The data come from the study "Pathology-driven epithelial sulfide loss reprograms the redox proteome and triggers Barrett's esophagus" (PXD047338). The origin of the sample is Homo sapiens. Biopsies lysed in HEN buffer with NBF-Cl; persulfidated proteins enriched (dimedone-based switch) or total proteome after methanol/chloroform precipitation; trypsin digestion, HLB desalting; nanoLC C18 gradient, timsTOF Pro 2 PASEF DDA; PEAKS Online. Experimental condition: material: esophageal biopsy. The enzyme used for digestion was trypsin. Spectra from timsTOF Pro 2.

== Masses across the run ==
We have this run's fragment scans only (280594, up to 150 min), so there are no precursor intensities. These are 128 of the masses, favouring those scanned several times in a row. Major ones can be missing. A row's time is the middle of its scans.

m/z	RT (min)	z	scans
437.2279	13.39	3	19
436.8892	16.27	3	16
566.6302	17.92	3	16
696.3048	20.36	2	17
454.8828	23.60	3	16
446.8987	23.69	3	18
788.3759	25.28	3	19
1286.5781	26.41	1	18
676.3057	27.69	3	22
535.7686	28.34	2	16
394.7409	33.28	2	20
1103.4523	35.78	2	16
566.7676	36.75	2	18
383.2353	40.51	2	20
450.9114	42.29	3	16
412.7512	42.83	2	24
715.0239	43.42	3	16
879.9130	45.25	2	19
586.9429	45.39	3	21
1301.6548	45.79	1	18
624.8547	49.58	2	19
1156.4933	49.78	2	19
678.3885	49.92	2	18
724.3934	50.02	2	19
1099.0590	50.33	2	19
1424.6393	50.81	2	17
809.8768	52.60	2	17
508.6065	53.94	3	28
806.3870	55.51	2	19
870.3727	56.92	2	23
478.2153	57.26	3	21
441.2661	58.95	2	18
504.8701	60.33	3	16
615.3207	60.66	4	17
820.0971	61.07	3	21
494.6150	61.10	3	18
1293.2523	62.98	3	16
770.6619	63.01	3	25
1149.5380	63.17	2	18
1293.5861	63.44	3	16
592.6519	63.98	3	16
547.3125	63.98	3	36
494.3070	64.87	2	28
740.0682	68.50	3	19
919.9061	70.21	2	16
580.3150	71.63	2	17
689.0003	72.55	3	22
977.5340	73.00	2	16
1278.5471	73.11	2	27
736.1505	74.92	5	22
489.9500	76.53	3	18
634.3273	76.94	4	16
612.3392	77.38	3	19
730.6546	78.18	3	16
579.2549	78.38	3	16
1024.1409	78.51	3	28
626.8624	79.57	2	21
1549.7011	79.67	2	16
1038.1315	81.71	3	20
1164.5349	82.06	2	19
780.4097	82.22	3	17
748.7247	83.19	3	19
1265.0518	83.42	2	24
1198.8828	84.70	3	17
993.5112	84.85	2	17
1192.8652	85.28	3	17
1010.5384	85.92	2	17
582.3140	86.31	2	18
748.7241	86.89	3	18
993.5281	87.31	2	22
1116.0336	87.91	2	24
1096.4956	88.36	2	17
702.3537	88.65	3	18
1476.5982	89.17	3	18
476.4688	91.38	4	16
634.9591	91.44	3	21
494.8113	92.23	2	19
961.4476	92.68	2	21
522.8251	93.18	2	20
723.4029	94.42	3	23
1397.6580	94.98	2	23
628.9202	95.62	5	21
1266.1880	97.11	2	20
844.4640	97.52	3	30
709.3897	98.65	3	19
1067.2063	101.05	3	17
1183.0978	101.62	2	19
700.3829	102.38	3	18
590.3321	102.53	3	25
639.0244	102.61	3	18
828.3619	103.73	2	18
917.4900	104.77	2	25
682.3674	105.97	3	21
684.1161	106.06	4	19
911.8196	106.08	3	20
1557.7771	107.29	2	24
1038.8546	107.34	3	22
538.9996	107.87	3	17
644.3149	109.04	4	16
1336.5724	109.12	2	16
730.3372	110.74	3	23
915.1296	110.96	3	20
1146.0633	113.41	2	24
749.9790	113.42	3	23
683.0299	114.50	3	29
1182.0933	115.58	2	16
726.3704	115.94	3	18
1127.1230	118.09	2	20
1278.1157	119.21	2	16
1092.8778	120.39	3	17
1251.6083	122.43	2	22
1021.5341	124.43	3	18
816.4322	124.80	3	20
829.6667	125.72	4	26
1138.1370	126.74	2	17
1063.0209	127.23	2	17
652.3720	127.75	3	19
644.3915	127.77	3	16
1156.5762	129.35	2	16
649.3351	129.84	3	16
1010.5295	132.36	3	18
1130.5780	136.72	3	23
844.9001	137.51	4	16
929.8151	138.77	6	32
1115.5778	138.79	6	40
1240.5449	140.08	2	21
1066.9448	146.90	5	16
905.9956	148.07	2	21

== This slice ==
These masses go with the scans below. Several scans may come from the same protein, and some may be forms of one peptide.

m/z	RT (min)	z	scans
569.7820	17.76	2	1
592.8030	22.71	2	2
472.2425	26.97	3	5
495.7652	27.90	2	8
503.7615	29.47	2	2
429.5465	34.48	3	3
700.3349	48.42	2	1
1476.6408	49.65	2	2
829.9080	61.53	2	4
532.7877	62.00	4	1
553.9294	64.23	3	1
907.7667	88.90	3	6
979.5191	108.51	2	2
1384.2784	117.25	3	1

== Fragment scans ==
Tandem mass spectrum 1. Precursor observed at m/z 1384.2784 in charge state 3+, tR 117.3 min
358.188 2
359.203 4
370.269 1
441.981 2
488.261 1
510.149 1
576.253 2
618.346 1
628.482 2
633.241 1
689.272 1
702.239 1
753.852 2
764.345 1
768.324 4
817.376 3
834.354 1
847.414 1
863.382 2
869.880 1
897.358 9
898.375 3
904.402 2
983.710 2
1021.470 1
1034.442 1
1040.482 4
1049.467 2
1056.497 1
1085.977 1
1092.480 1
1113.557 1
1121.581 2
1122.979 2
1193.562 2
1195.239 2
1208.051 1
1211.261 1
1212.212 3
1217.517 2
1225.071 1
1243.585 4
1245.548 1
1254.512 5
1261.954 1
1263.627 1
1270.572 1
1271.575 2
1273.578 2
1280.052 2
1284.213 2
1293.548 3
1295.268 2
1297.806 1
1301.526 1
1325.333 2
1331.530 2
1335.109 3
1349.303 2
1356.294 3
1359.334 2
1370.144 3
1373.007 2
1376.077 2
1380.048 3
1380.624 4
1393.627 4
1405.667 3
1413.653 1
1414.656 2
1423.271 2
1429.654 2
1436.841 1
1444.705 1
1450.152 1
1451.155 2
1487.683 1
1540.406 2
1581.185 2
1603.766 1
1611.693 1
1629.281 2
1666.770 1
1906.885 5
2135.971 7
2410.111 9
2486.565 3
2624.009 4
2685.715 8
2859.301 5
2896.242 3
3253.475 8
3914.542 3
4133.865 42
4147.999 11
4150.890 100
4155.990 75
Rank 1: M[Oxidation]YTDIQEPM[Oxidation]LSAAQEQFGGNPFASLVSNTSSGEGSQPSR 0.90
Source protein: Ubiquilin-1 (UBQLN1, Q9UMX0)
Peak labels: y3 at 359.203, b6 at 768.324, y8 at 817.376, b7 at 897.358, y9 at 904.402, y11 at 1092.480, b10 at 1254.512, y25++ at 1270.572, y13 at 1293.548, y27++ at 1370.144, y28++ at 1405.667, y15-H2O at 1487.683, b14 at 1611.693, y22 at 2135.971

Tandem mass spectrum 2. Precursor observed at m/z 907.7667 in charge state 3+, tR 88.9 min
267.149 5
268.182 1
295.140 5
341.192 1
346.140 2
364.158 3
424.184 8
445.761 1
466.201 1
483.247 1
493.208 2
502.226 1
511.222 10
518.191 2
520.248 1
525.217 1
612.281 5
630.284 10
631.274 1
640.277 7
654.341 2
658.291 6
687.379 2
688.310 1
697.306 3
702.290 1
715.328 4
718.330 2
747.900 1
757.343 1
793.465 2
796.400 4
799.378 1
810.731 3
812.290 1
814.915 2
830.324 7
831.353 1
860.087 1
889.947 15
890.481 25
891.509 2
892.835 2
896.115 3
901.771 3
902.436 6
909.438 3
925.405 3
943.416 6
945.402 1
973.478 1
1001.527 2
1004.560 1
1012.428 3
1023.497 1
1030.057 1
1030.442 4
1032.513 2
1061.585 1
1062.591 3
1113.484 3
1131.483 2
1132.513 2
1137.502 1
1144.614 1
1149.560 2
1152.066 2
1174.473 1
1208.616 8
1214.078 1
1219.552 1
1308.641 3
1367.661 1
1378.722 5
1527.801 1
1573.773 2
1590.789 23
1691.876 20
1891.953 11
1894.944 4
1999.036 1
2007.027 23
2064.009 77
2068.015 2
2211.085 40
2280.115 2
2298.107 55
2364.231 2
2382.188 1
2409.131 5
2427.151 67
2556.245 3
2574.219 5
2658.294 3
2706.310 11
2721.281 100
Rank 1: M[Oxidation]YIHPDSPATGEQWM[Oxidation]SKVVTFHK 0.60
Source protein: T-box transcription factor TBX3 (TBX3, O15119), if the peptide is right
Peak labels: y2-NH3 at 267.149, b3 at 424.184, b5 at 658.291, prec-H2O+++ at 901.771, y18-H2O++ at 1023.497, y18++ at 1032.513, b20-NH3++ at 1137.502, y20++ at 1149.560, b21++ at 1219.552, y18 at 2064.009, y20-H2O at 2280.115, y20 at 2298.107, y22-H2O at 2556.245, y22 at 2574.219, prec at 2721.281

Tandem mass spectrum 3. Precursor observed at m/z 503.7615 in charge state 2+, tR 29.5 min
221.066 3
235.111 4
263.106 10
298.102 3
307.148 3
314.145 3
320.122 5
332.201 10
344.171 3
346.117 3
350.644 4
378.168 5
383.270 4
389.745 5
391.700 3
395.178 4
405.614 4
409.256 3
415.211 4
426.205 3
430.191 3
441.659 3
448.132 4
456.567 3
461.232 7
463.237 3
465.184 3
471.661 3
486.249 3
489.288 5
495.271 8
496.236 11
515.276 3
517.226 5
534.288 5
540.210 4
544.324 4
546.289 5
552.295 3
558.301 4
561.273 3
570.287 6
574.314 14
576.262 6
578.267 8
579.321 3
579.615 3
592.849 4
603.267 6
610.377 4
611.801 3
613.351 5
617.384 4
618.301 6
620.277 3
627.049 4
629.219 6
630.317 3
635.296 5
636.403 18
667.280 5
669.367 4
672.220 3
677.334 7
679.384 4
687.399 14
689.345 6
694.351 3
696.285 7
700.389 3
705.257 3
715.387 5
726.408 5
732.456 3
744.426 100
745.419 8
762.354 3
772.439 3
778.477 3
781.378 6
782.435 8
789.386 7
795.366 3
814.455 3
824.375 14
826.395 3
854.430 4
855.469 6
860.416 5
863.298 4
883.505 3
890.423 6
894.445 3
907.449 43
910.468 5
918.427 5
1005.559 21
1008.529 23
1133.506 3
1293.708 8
Rank 1: VM[Dioxidation]GLIEGQK 0.90
Source protein: Aldehyde dehydrogenase, dimeric NADP-preferring (ALDH3A1, P30838)
Peak labels: a2 at 235.111, b2 at 263.106, b3 at 320.122, y4 at 461.232, b5 at 546.289, y5 at 574.314, y6 at 687.399, y7-H2O at 726.408, y7 at 744.426, b8 at 860.416, y8-NH3 at 890.423, y8 at 907.449

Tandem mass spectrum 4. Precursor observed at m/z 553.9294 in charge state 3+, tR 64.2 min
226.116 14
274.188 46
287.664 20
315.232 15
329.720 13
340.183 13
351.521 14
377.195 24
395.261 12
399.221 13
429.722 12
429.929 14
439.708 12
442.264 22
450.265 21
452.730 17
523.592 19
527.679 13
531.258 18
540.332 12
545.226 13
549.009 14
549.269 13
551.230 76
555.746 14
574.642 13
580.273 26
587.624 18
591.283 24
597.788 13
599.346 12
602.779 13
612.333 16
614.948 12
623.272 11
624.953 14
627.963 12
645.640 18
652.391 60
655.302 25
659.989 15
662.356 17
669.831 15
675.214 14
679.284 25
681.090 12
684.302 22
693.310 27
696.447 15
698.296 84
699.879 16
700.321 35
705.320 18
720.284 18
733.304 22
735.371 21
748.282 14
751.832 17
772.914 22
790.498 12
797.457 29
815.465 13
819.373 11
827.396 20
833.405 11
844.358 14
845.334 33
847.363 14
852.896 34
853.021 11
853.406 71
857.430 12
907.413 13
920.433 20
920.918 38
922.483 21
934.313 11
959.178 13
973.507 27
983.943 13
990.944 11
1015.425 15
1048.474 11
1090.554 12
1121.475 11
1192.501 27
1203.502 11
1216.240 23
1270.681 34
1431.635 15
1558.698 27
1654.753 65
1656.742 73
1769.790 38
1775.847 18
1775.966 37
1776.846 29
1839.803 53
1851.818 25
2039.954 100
Rank 1: EKPLALYM[Oxidation]FSSN[Deamidated]DK 0.50
Source protein: Aldehyde dehydrogenase, dimeric NADP-preferring (ALDH3A1, P30838), if the peptide is right
Peak labels: b4-H2O at 450.265, y5 at 551.230, b6 at 652.391, y12-NH3++ at 693.310, y6 at 698.296, b7-H2O at 797.457, b7 at 815.465, y7 at 845.334, y9 at 1121.475, y10 at 1192.501

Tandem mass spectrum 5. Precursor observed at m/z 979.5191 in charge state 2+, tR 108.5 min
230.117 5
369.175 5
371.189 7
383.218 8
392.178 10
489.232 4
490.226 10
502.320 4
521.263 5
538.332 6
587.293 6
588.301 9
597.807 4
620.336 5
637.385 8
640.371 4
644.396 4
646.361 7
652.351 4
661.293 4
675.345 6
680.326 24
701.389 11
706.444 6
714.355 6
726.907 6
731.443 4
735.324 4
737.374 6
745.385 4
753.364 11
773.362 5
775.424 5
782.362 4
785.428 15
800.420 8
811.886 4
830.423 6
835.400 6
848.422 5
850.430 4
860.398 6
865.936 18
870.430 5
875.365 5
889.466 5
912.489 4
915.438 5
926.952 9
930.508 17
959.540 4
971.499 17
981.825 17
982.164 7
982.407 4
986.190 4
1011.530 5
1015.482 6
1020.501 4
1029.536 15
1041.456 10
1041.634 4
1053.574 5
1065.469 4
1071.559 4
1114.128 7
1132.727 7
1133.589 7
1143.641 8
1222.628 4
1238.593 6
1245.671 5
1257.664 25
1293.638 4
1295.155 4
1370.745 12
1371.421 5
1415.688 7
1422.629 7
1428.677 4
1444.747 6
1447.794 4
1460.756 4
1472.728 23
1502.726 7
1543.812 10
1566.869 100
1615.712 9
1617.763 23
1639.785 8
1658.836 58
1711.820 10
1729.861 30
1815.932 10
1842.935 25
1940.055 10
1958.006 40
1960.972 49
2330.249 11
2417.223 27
Rank 1: DLYPVINGGVPETTELLK 0.90
Source protein: Aldehyde dehydrogenase, dimeric NADP-preferring (ALDH3A1, P30838)
Peak labels: b3 at 392.178, b4 at 489.232, y4 at 502.320, b5 at 588.301, y12-H2O++ at 620.336, b6 at 701.389, y14-NH3++ at 726.907, y15-NH3++ at 775.424, y8-H2O at 912.489, y8 at 930.508, y12 at 1257.664, y13 at 1370.745, y15 at 1566.869

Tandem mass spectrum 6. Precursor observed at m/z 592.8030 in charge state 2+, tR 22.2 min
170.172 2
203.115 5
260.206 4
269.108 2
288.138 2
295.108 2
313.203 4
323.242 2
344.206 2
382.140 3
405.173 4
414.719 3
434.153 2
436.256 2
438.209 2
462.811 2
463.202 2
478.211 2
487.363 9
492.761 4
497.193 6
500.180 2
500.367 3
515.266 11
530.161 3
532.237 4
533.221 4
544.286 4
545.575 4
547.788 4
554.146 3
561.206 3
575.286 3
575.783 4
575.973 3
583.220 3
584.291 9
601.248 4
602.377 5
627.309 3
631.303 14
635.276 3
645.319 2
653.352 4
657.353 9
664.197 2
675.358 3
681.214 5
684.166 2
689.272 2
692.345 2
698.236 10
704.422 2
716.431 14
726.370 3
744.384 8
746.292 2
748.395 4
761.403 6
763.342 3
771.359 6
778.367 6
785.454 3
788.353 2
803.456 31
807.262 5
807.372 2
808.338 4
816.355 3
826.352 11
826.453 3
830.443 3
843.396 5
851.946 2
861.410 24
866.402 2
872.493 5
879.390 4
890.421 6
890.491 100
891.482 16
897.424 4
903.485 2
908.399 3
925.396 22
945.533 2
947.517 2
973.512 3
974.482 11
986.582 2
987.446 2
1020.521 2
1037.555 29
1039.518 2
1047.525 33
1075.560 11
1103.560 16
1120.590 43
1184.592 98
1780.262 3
Rank 1: M[Oxidation]FSSNDKVIK 0.99
Source protein: Aldehyde dehydrogenase, dimeric NADP-preferring (ALDH3A1, P30838)
Peak labels: b2 at 295.108, b3 at 382.140, b4-CH4SO at 405.173, b8++ at 463.202, y4 at 487.363, b5 at 583.220, prec-NH3++ at 584.291, y5 at 602.377, b6-NH3 at 681.214, b6 at 698.236, y6 at 716.431, y7-H2O at 785.454, y7 at 803.456, b7-H2O at 808.338, b7 at 826.352, y8-H2O at 872.493, y8 at 890.491, b8-NH3 at 908.399, b8 at 925.396, b9-CH4SO at 974.482, y9-NH3 at 1020.521, y9 at 1037.555, prec at 1184.592

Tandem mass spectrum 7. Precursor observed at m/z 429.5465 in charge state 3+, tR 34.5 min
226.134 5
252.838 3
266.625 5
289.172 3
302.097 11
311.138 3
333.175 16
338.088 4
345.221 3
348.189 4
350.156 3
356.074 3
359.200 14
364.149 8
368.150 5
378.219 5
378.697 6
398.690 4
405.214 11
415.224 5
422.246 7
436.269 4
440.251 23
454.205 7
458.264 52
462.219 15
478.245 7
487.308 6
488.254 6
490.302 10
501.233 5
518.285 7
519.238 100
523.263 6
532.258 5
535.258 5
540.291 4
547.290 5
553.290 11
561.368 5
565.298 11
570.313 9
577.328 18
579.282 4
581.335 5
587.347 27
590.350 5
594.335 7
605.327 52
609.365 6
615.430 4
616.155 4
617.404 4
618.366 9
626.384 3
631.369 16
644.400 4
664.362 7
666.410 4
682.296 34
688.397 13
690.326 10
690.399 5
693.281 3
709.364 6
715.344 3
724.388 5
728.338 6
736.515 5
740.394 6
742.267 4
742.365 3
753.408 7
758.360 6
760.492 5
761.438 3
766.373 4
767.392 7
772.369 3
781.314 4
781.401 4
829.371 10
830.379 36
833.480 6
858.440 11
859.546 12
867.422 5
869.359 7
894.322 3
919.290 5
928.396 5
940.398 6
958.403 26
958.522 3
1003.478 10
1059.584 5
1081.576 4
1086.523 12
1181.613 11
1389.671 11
Rank 1: SLKEFYGEDAK 0.99
Source protein: Aldehyde dehydrogenase, dimeric NADP-preferring (ALDH3A1, P30838)
Peak labels: GED internal at 302.097, y3 at 333.175, KEF internal at 405.214, b4-H2O at 440.251, b4 at 458.264, y4 at 462.219, y5-H2O at 501.233, y5 at 519.238, a5 at 577.328, b5 at 605.327, y6 at 682.296, y7 at 829.371, y8-H2O at 940.398, y8 at 958.403, y9 at 1086.523

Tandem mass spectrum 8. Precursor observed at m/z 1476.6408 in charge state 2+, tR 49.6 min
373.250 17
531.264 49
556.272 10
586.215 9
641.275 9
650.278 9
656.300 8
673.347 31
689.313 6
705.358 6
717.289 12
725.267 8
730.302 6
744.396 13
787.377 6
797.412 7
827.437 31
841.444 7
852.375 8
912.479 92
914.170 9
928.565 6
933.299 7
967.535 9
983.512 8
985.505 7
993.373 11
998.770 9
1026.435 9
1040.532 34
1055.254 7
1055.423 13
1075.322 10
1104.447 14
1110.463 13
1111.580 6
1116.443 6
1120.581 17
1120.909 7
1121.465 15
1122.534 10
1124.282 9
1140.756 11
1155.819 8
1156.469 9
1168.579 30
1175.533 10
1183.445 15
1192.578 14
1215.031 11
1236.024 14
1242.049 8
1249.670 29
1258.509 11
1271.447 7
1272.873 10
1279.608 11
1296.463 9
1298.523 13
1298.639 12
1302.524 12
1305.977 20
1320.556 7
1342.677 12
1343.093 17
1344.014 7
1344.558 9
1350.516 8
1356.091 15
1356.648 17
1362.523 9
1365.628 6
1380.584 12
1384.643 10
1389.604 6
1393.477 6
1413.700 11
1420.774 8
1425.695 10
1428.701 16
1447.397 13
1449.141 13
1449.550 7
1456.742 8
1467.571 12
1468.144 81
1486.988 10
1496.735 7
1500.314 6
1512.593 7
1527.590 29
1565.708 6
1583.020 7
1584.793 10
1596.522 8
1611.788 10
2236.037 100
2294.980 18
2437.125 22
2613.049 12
Rank 1: [Acetyl]-AESGESGGPPGSQDSAAGAEGAGAPAAAASAEPK 0.90
Source protein: Ubiquilin-1 (UBQLN1, Q9UMX0)
Peak labels: y7 at 673.347, y8 at 744.396, y9-H2O at 797.412, y10 at 912.479, y11 at 983.512, y12 at 1040.532, b12 at 1055.423, y13 at 1111.580, y14 at 1168.579, y28++ at 1175.533, y15-H2O at 1279.608, b14 at 1298.523, y17 at 1425.695, prec-NH3++ at 1468.144, y18 at 1496.735, b17 at 1527.590, y26 at 2236.037, y29 at 2437.125

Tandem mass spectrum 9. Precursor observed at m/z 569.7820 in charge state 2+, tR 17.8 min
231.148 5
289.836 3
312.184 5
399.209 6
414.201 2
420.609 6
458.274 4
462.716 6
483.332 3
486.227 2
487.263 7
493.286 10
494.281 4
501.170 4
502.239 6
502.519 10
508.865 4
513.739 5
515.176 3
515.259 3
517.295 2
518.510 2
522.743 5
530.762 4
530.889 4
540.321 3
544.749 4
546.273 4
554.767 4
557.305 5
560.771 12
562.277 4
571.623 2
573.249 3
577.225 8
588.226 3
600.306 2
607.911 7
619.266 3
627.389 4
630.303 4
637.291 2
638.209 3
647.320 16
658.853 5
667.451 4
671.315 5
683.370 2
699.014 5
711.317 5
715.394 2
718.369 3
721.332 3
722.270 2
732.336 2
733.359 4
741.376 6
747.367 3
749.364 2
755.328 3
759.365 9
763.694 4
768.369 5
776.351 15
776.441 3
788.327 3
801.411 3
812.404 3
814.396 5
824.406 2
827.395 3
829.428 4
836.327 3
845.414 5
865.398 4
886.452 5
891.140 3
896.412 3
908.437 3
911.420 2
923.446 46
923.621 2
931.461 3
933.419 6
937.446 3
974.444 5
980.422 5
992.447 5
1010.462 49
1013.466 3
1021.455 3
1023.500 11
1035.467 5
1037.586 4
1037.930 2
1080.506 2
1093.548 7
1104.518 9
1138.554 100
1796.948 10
Rank 1: KSFETFSHR 0.98
Source protein: Aldehyde dehydrogenase, dimeric NADP-preferring (ALDH3A1, P30838)
Peak labels: y2 at 312.184, y3 at 399.209, b7++ at 414.201, y4 at 546.273, prec-H2O++ at 560.771, y5-NH3 at 630.303, y5 at 647.320, b7 at 827.395, y7 at 923.446, y8-H2O at 992.447, y8 at 1010.462

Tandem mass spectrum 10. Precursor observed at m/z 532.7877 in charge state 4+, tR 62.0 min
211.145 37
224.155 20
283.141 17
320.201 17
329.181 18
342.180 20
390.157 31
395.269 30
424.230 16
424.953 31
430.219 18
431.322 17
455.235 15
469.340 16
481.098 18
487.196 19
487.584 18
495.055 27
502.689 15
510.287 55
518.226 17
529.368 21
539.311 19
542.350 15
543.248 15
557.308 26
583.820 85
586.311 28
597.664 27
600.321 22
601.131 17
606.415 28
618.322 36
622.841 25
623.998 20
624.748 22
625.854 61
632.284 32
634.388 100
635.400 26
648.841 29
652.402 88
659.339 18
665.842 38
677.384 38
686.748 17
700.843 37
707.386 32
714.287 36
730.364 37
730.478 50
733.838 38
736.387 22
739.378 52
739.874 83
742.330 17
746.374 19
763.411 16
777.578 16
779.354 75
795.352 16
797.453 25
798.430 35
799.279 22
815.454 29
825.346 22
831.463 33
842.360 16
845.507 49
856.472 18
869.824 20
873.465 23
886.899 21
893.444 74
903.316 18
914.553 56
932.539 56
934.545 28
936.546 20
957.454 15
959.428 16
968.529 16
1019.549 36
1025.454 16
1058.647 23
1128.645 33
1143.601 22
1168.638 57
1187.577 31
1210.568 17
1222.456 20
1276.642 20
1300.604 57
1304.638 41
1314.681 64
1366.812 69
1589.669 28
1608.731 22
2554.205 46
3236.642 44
Rank 1: EKPLALYM[Oxidation]FSSN[Deamidated]DKVIKK 0.90
Source protein: Aldehyde dehydrogenase, dimeric NADP-preferring (ALDH3A1, P30838)
Peak labels: y9++ at 510.287, b5 at 539.311, y10++ at 583.820, b6-H2O at 634.388, b6 at 652.402, y12-NH3++ at 730.364, y6 at 730.478, b7-H2O at 797.453, b7-NH3 at 798.430, b7 at 815.454, y7 at 845.507, y8 at 932.539, y9 at 1019.549

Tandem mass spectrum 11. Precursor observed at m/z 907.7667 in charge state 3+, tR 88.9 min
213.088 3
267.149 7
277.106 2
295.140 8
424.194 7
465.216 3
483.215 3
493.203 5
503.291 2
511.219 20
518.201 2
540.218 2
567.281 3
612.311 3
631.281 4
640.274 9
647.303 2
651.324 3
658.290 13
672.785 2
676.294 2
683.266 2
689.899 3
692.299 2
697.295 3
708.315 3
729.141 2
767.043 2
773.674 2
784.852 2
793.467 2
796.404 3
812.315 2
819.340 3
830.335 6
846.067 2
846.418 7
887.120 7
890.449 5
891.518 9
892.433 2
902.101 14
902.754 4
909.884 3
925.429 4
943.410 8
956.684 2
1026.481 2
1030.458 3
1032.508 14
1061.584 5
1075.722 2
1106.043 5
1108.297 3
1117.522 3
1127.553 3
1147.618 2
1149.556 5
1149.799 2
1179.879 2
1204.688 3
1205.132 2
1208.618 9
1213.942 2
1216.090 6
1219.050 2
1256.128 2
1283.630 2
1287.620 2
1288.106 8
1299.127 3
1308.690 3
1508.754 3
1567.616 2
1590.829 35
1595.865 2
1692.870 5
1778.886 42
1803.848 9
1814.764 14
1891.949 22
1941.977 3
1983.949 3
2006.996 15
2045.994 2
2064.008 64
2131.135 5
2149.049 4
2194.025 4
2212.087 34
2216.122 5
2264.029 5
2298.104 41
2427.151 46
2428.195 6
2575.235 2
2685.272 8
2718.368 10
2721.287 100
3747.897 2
Rank 1: M[Oxidation]YIHPDSPATGEQWM[Oxidation]SKVVTFHK 0.60
Source protein: T-box transcription factor TBX3 (TBX3, O15119), if the peptide is right
Peak labels: y2-NH3 at 267.149, b3 at 424.194, b5 at 658.290, prec-NH3+++ at 902.101, y18++ at 1032.508, y20++ at 1149.556, y22++ at 1287.620, b22++ at 1288.106, y18-H2O at 2045.994, y18 at 2064.008, y20 at 2298.104, b22 at 2575.235, prec at 2721.287

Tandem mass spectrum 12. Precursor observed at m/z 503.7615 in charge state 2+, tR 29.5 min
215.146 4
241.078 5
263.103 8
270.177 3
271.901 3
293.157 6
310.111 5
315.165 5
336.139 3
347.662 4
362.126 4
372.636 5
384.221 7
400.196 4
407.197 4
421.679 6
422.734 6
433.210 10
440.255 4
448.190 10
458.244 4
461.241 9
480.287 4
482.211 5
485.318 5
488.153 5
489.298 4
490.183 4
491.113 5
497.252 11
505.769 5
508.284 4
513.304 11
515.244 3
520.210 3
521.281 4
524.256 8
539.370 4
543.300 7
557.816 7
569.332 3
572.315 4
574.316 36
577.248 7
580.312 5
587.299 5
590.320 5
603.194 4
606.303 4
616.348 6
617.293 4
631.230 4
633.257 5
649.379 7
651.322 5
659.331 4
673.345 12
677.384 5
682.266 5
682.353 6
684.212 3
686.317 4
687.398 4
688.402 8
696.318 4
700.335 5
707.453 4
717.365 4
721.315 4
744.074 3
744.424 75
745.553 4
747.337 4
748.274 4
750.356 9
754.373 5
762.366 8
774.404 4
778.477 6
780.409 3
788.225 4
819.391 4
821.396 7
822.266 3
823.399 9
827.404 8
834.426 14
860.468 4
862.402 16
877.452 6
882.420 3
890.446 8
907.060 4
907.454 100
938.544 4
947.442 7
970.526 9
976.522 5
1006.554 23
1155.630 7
Same precursor as scan 3 and at about the same time. Recurring here: scan 3's b2, y4, y5, y6, y7 and y8.
Rank 1: VM[Dioxidation]GLIEGQK 0.90
Source protein: Aldehyde dehydrogenase, dimeric NADP-preferring (ALDH3A1, P30838)
Peak labels: b2 at 263.103, y3-NH3 at 315.165, b4 at 433.210, y4 at 461.241, y5 at 574.316, y6 at 687.398, y7 at 744.424, y8 at 907.454

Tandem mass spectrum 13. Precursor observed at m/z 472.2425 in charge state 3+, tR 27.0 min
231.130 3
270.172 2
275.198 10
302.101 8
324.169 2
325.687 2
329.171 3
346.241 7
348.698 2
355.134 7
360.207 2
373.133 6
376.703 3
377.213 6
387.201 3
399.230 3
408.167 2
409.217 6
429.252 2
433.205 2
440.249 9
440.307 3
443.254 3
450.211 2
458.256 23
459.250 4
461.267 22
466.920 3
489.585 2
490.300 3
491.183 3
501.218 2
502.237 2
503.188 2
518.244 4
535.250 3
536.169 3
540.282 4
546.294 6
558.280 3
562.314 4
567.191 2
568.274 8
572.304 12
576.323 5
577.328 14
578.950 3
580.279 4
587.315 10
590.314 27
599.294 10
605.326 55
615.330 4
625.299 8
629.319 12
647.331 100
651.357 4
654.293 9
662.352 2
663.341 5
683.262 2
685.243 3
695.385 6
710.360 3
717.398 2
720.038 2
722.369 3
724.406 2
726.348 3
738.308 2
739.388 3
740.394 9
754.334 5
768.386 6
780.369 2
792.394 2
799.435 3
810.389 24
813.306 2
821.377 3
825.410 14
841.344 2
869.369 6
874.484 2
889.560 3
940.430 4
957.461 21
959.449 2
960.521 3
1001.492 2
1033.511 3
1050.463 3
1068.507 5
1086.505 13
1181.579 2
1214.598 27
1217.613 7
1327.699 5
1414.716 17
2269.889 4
Relative to scan 7, the neutral mass is about 128.09 Da heavier. Recurring here: scan 7's b4 and b5. Shifted by that mass: that scan's y3 to 461.267 (y4 here), y4 to 590.314 (y5 here), y5 to 647.331 (y6 here), y6 to 810.389 (y7 here), y7 to 957.461 (y8 here).
Rank 1: SLKEFYGEDAKK 0.99
Source protein: Aldehyde dehydrogenase, dimeric NADP-preferring (ALDH3A1, P30838)
Peak labels: y6++ at 324.169, y3 at 346.241, GEDA internal at 373.133, b4-H2O at 440.249, y4-H2O at 443.254, b4 at 458.256, y4 at 461.267, b9++ at 535.250, KEFY internal at 568.274, y5-H2O at 572.304, a5 at 577.328, b5-H2O at 587.315, y5 at 590.314, y10-NH3++ at 599.294, b5 at 605.326, y6-H2O at 629.319, y6 at 647.331, a6 at 740.394, b6 at 768.386, y7-H2O at 792.394, y7 at 810.389, b7 at 825.410, y8-NH3 at 940.430, y8 at 957.461, y9-H2O at 1068.507, y9 at 1086.505, y10 at 1214.598, prec at 1414.716

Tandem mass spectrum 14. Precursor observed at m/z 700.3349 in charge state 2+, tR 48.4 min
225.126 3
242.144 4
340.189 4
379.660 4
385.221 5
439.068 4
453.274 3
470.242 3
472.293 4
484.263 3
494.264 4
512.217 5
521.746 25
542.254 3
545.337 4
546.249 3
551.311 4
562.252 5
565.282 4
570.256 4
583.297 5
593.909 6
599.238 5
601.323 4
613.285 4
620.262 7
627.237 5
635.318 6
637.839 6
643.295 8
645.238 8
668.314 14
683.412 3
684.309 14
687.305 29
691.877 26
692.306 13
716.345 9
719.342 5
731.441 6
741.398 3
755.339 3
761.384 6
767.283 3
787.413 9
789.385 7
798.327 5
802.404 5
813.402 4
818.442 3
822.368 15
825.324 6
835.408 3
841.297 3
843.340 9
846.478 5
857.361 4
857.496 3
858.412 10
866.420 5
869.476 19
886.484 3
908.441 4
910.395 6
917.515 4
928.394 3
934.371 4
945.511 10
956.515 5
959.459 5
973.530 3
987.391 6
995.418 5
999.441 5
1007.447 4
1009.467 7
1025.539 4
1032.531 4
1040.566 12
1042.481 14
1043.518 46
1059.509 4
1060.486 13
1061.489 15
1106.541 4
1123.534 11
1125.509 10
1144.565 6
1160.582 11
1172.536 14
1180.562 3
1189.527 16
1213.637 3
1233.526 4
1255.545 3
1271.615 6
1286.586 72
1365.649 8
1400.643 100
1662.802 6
Rank 1: LPEW[Oxidation]AADEPVEK 0.90
Source protein: Aldehyde dehydrogenase, dimeric NADP-preferring (ALDH3A1, P30838)
Peak labels: b3 at 340.189, y9-H2O++ at 521.746, b4 at 542.254, y5-H2O at 583.297, y5 at 601.323, b5 at 613.285, y6 at 716.345, y8 at 858.412, b8-H2O at 910.395, b8 at 928.394, b9-H2O at 1007.447, y9-H2O at 1042.481, y9 at 1060.486, y9 isotope at 1061.489, y10 at 1189.527, y11 at 1286.586

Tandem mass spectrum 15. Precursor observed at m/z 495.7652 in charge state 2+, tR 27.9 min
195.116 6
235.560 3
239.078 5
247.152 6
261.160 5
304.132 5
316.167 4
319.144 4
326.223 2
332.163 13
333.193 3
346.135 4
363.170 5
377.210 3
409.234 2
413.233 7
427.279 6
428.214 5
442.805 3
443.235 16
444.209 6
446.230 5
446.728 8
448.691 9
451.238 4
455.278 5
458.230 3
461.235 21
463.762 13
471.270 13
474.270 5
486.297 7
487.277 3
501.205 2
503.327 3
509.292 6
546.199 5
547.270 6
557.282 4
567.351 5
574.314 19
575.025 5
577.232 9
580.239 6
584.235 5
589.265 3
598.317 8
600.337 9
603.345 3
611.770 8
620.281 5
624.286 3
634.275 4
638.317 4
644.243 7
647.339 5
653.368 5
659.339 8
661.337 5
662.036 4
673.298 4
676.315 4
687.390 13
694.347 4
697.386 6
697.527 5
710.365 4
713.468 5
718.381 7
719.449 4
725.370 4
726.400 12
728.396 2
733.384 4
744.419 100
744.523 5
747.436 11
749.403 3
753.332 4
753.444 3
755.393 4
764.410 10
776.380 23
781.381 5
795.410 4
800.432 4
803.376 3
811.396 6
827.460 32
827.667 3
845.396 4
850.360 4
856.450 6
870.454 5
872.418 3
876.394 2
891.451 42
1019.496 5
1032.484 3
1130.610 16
Compared with scan 3, this peptide measures about 15.99 Da lighter. The peaks in common include scan 3's y4, y5, y6 and y7. Shifted by that mass: scan 3's b3 to 304.132, y8 to 891.451.
Rank 1: VM[Oxidation]GLIEGQK 0.99
Source protein: Aldehyde dehydrogenase, dimeric NADP-preferring (ALDH3A1, P30838)
Peak labels: b3 at 304.132, GLIE internal at 413.233, y4-NH3 at 444.209, y8++ at 446.230, y4 at 461.235, prec-CH4SO++ at 463.762, y5-NH3 at 557.282, y5 at 574.314, b6 at 659.339, y6 at 687.390, y7-H2O at 726.400, y7 at 744.419, y8-CH4SO at 827.460, y8 at 891.451

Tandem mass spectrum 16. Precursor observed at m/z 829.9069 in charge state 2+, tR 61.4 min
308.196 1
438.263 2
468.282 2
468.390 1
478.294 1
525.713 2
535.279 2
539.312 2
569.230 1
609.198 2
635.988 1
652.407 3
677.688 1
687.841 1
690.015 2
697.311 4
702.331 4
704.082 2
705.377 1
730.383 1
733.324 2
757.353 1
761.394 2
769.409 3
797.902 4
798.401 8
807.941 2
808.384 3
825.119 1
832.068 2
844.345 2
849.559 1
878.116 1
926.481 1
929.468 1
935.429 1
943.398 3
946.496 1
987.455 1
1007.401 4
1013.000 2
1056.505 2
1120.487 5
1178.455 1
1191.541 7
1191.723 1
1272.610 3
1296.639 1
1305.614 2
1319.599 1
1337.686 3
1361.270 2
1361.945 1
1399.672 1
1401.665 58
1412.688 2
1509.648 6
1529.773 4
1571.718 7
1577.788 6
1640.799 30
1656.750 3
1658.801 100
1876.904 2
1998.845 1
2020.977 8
Rank 1: EKPLALYM[Oxidation]FSSNDK 0.99
Source protein: Aldehyde dehydrogenase, dimeric NADP-preferring (ALDH3A1, P30838)
Peak labels: b4 at 468.282, b5 at 539.312, b6 at 652.407, y6 at 697.311, prec-CH4SO++ at 797.902, y7 at 844.345, y8 at 1007.401, y9 at 1120.487, y10 at 1191.541, y12 at 1401.665, y13 at 1529.773, prec at 1658.801

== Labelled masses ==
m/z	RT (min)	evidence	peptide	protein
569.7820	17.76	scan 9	KSFETFSHR	ALDH3A1
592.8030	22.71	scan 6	M[Oxidation]FSSNDKVIK	ALDH3A1
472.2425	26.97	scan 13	SLKEFYGEDAKK	ALDH3A1
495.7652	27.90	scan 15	VM[Oxidation]GLIEGQK	ALDH3A1
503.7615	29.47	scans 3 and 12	VM[Dioxidation]GLIEGQK	ALDH3A1
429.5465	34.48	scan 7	SLKEFYGEDAK	ALDH3A1
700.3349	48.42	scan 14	LPEW[Oxidation]AADEPVEK	ALDH3A1
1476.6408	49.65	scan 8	[Acetyl]-AESGESGGPPGSQDSAAGAEGAGAPAAAASAEPK	UBQLN1
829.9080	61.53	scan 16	EKPLALYM[Oxidation]FSSNDK	ALDH3A1
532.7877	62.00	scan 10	EKPLALYM[Oxidation]FSSN[Deamidated]DKVIKK	ALDH3A1
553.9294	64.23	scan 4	EKPLALYM[Oxidation]FSSN[Deamidated]DK (uncertain)	ALDH3A1, if the peptide is right
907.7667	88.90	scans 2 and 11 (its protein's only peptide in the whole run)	M[Oxidation]YIHPDSPATGEQWM[Oxidation]SKVVTFHK (uncertain)	TBX3, if the peptide is right (rests on one peptide)
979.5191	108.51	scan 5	DLYPVINGGVPETTELLK	ALDH3A1
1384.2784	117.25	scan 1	M[Oxidation]YTDIQEPM[Oxidation]LSAAQEQFGGNPFASLVSNTSSGEGSQPSR	UBQLN1

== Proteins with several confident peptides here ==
- Scans 1 and 8: 2 peptides of Ubiquilin-1 (UBQLN1, Q9UMX0). These scans cover residues 2-35 and 275-313 of its 589 residues.
- Scans 3, 5, 6, 7, 9, 10, 12, 13, 14, 15 and 16: 9 peptides of Aldehyde dehydrogenase, dimeric NADP-preferring (ALDH3A1, P30838). These scans cover residues 78-89, 161-178, 267-278, 294-302, 359-376 and 417-425 of its 453 residues. Scan 4 may belong here too.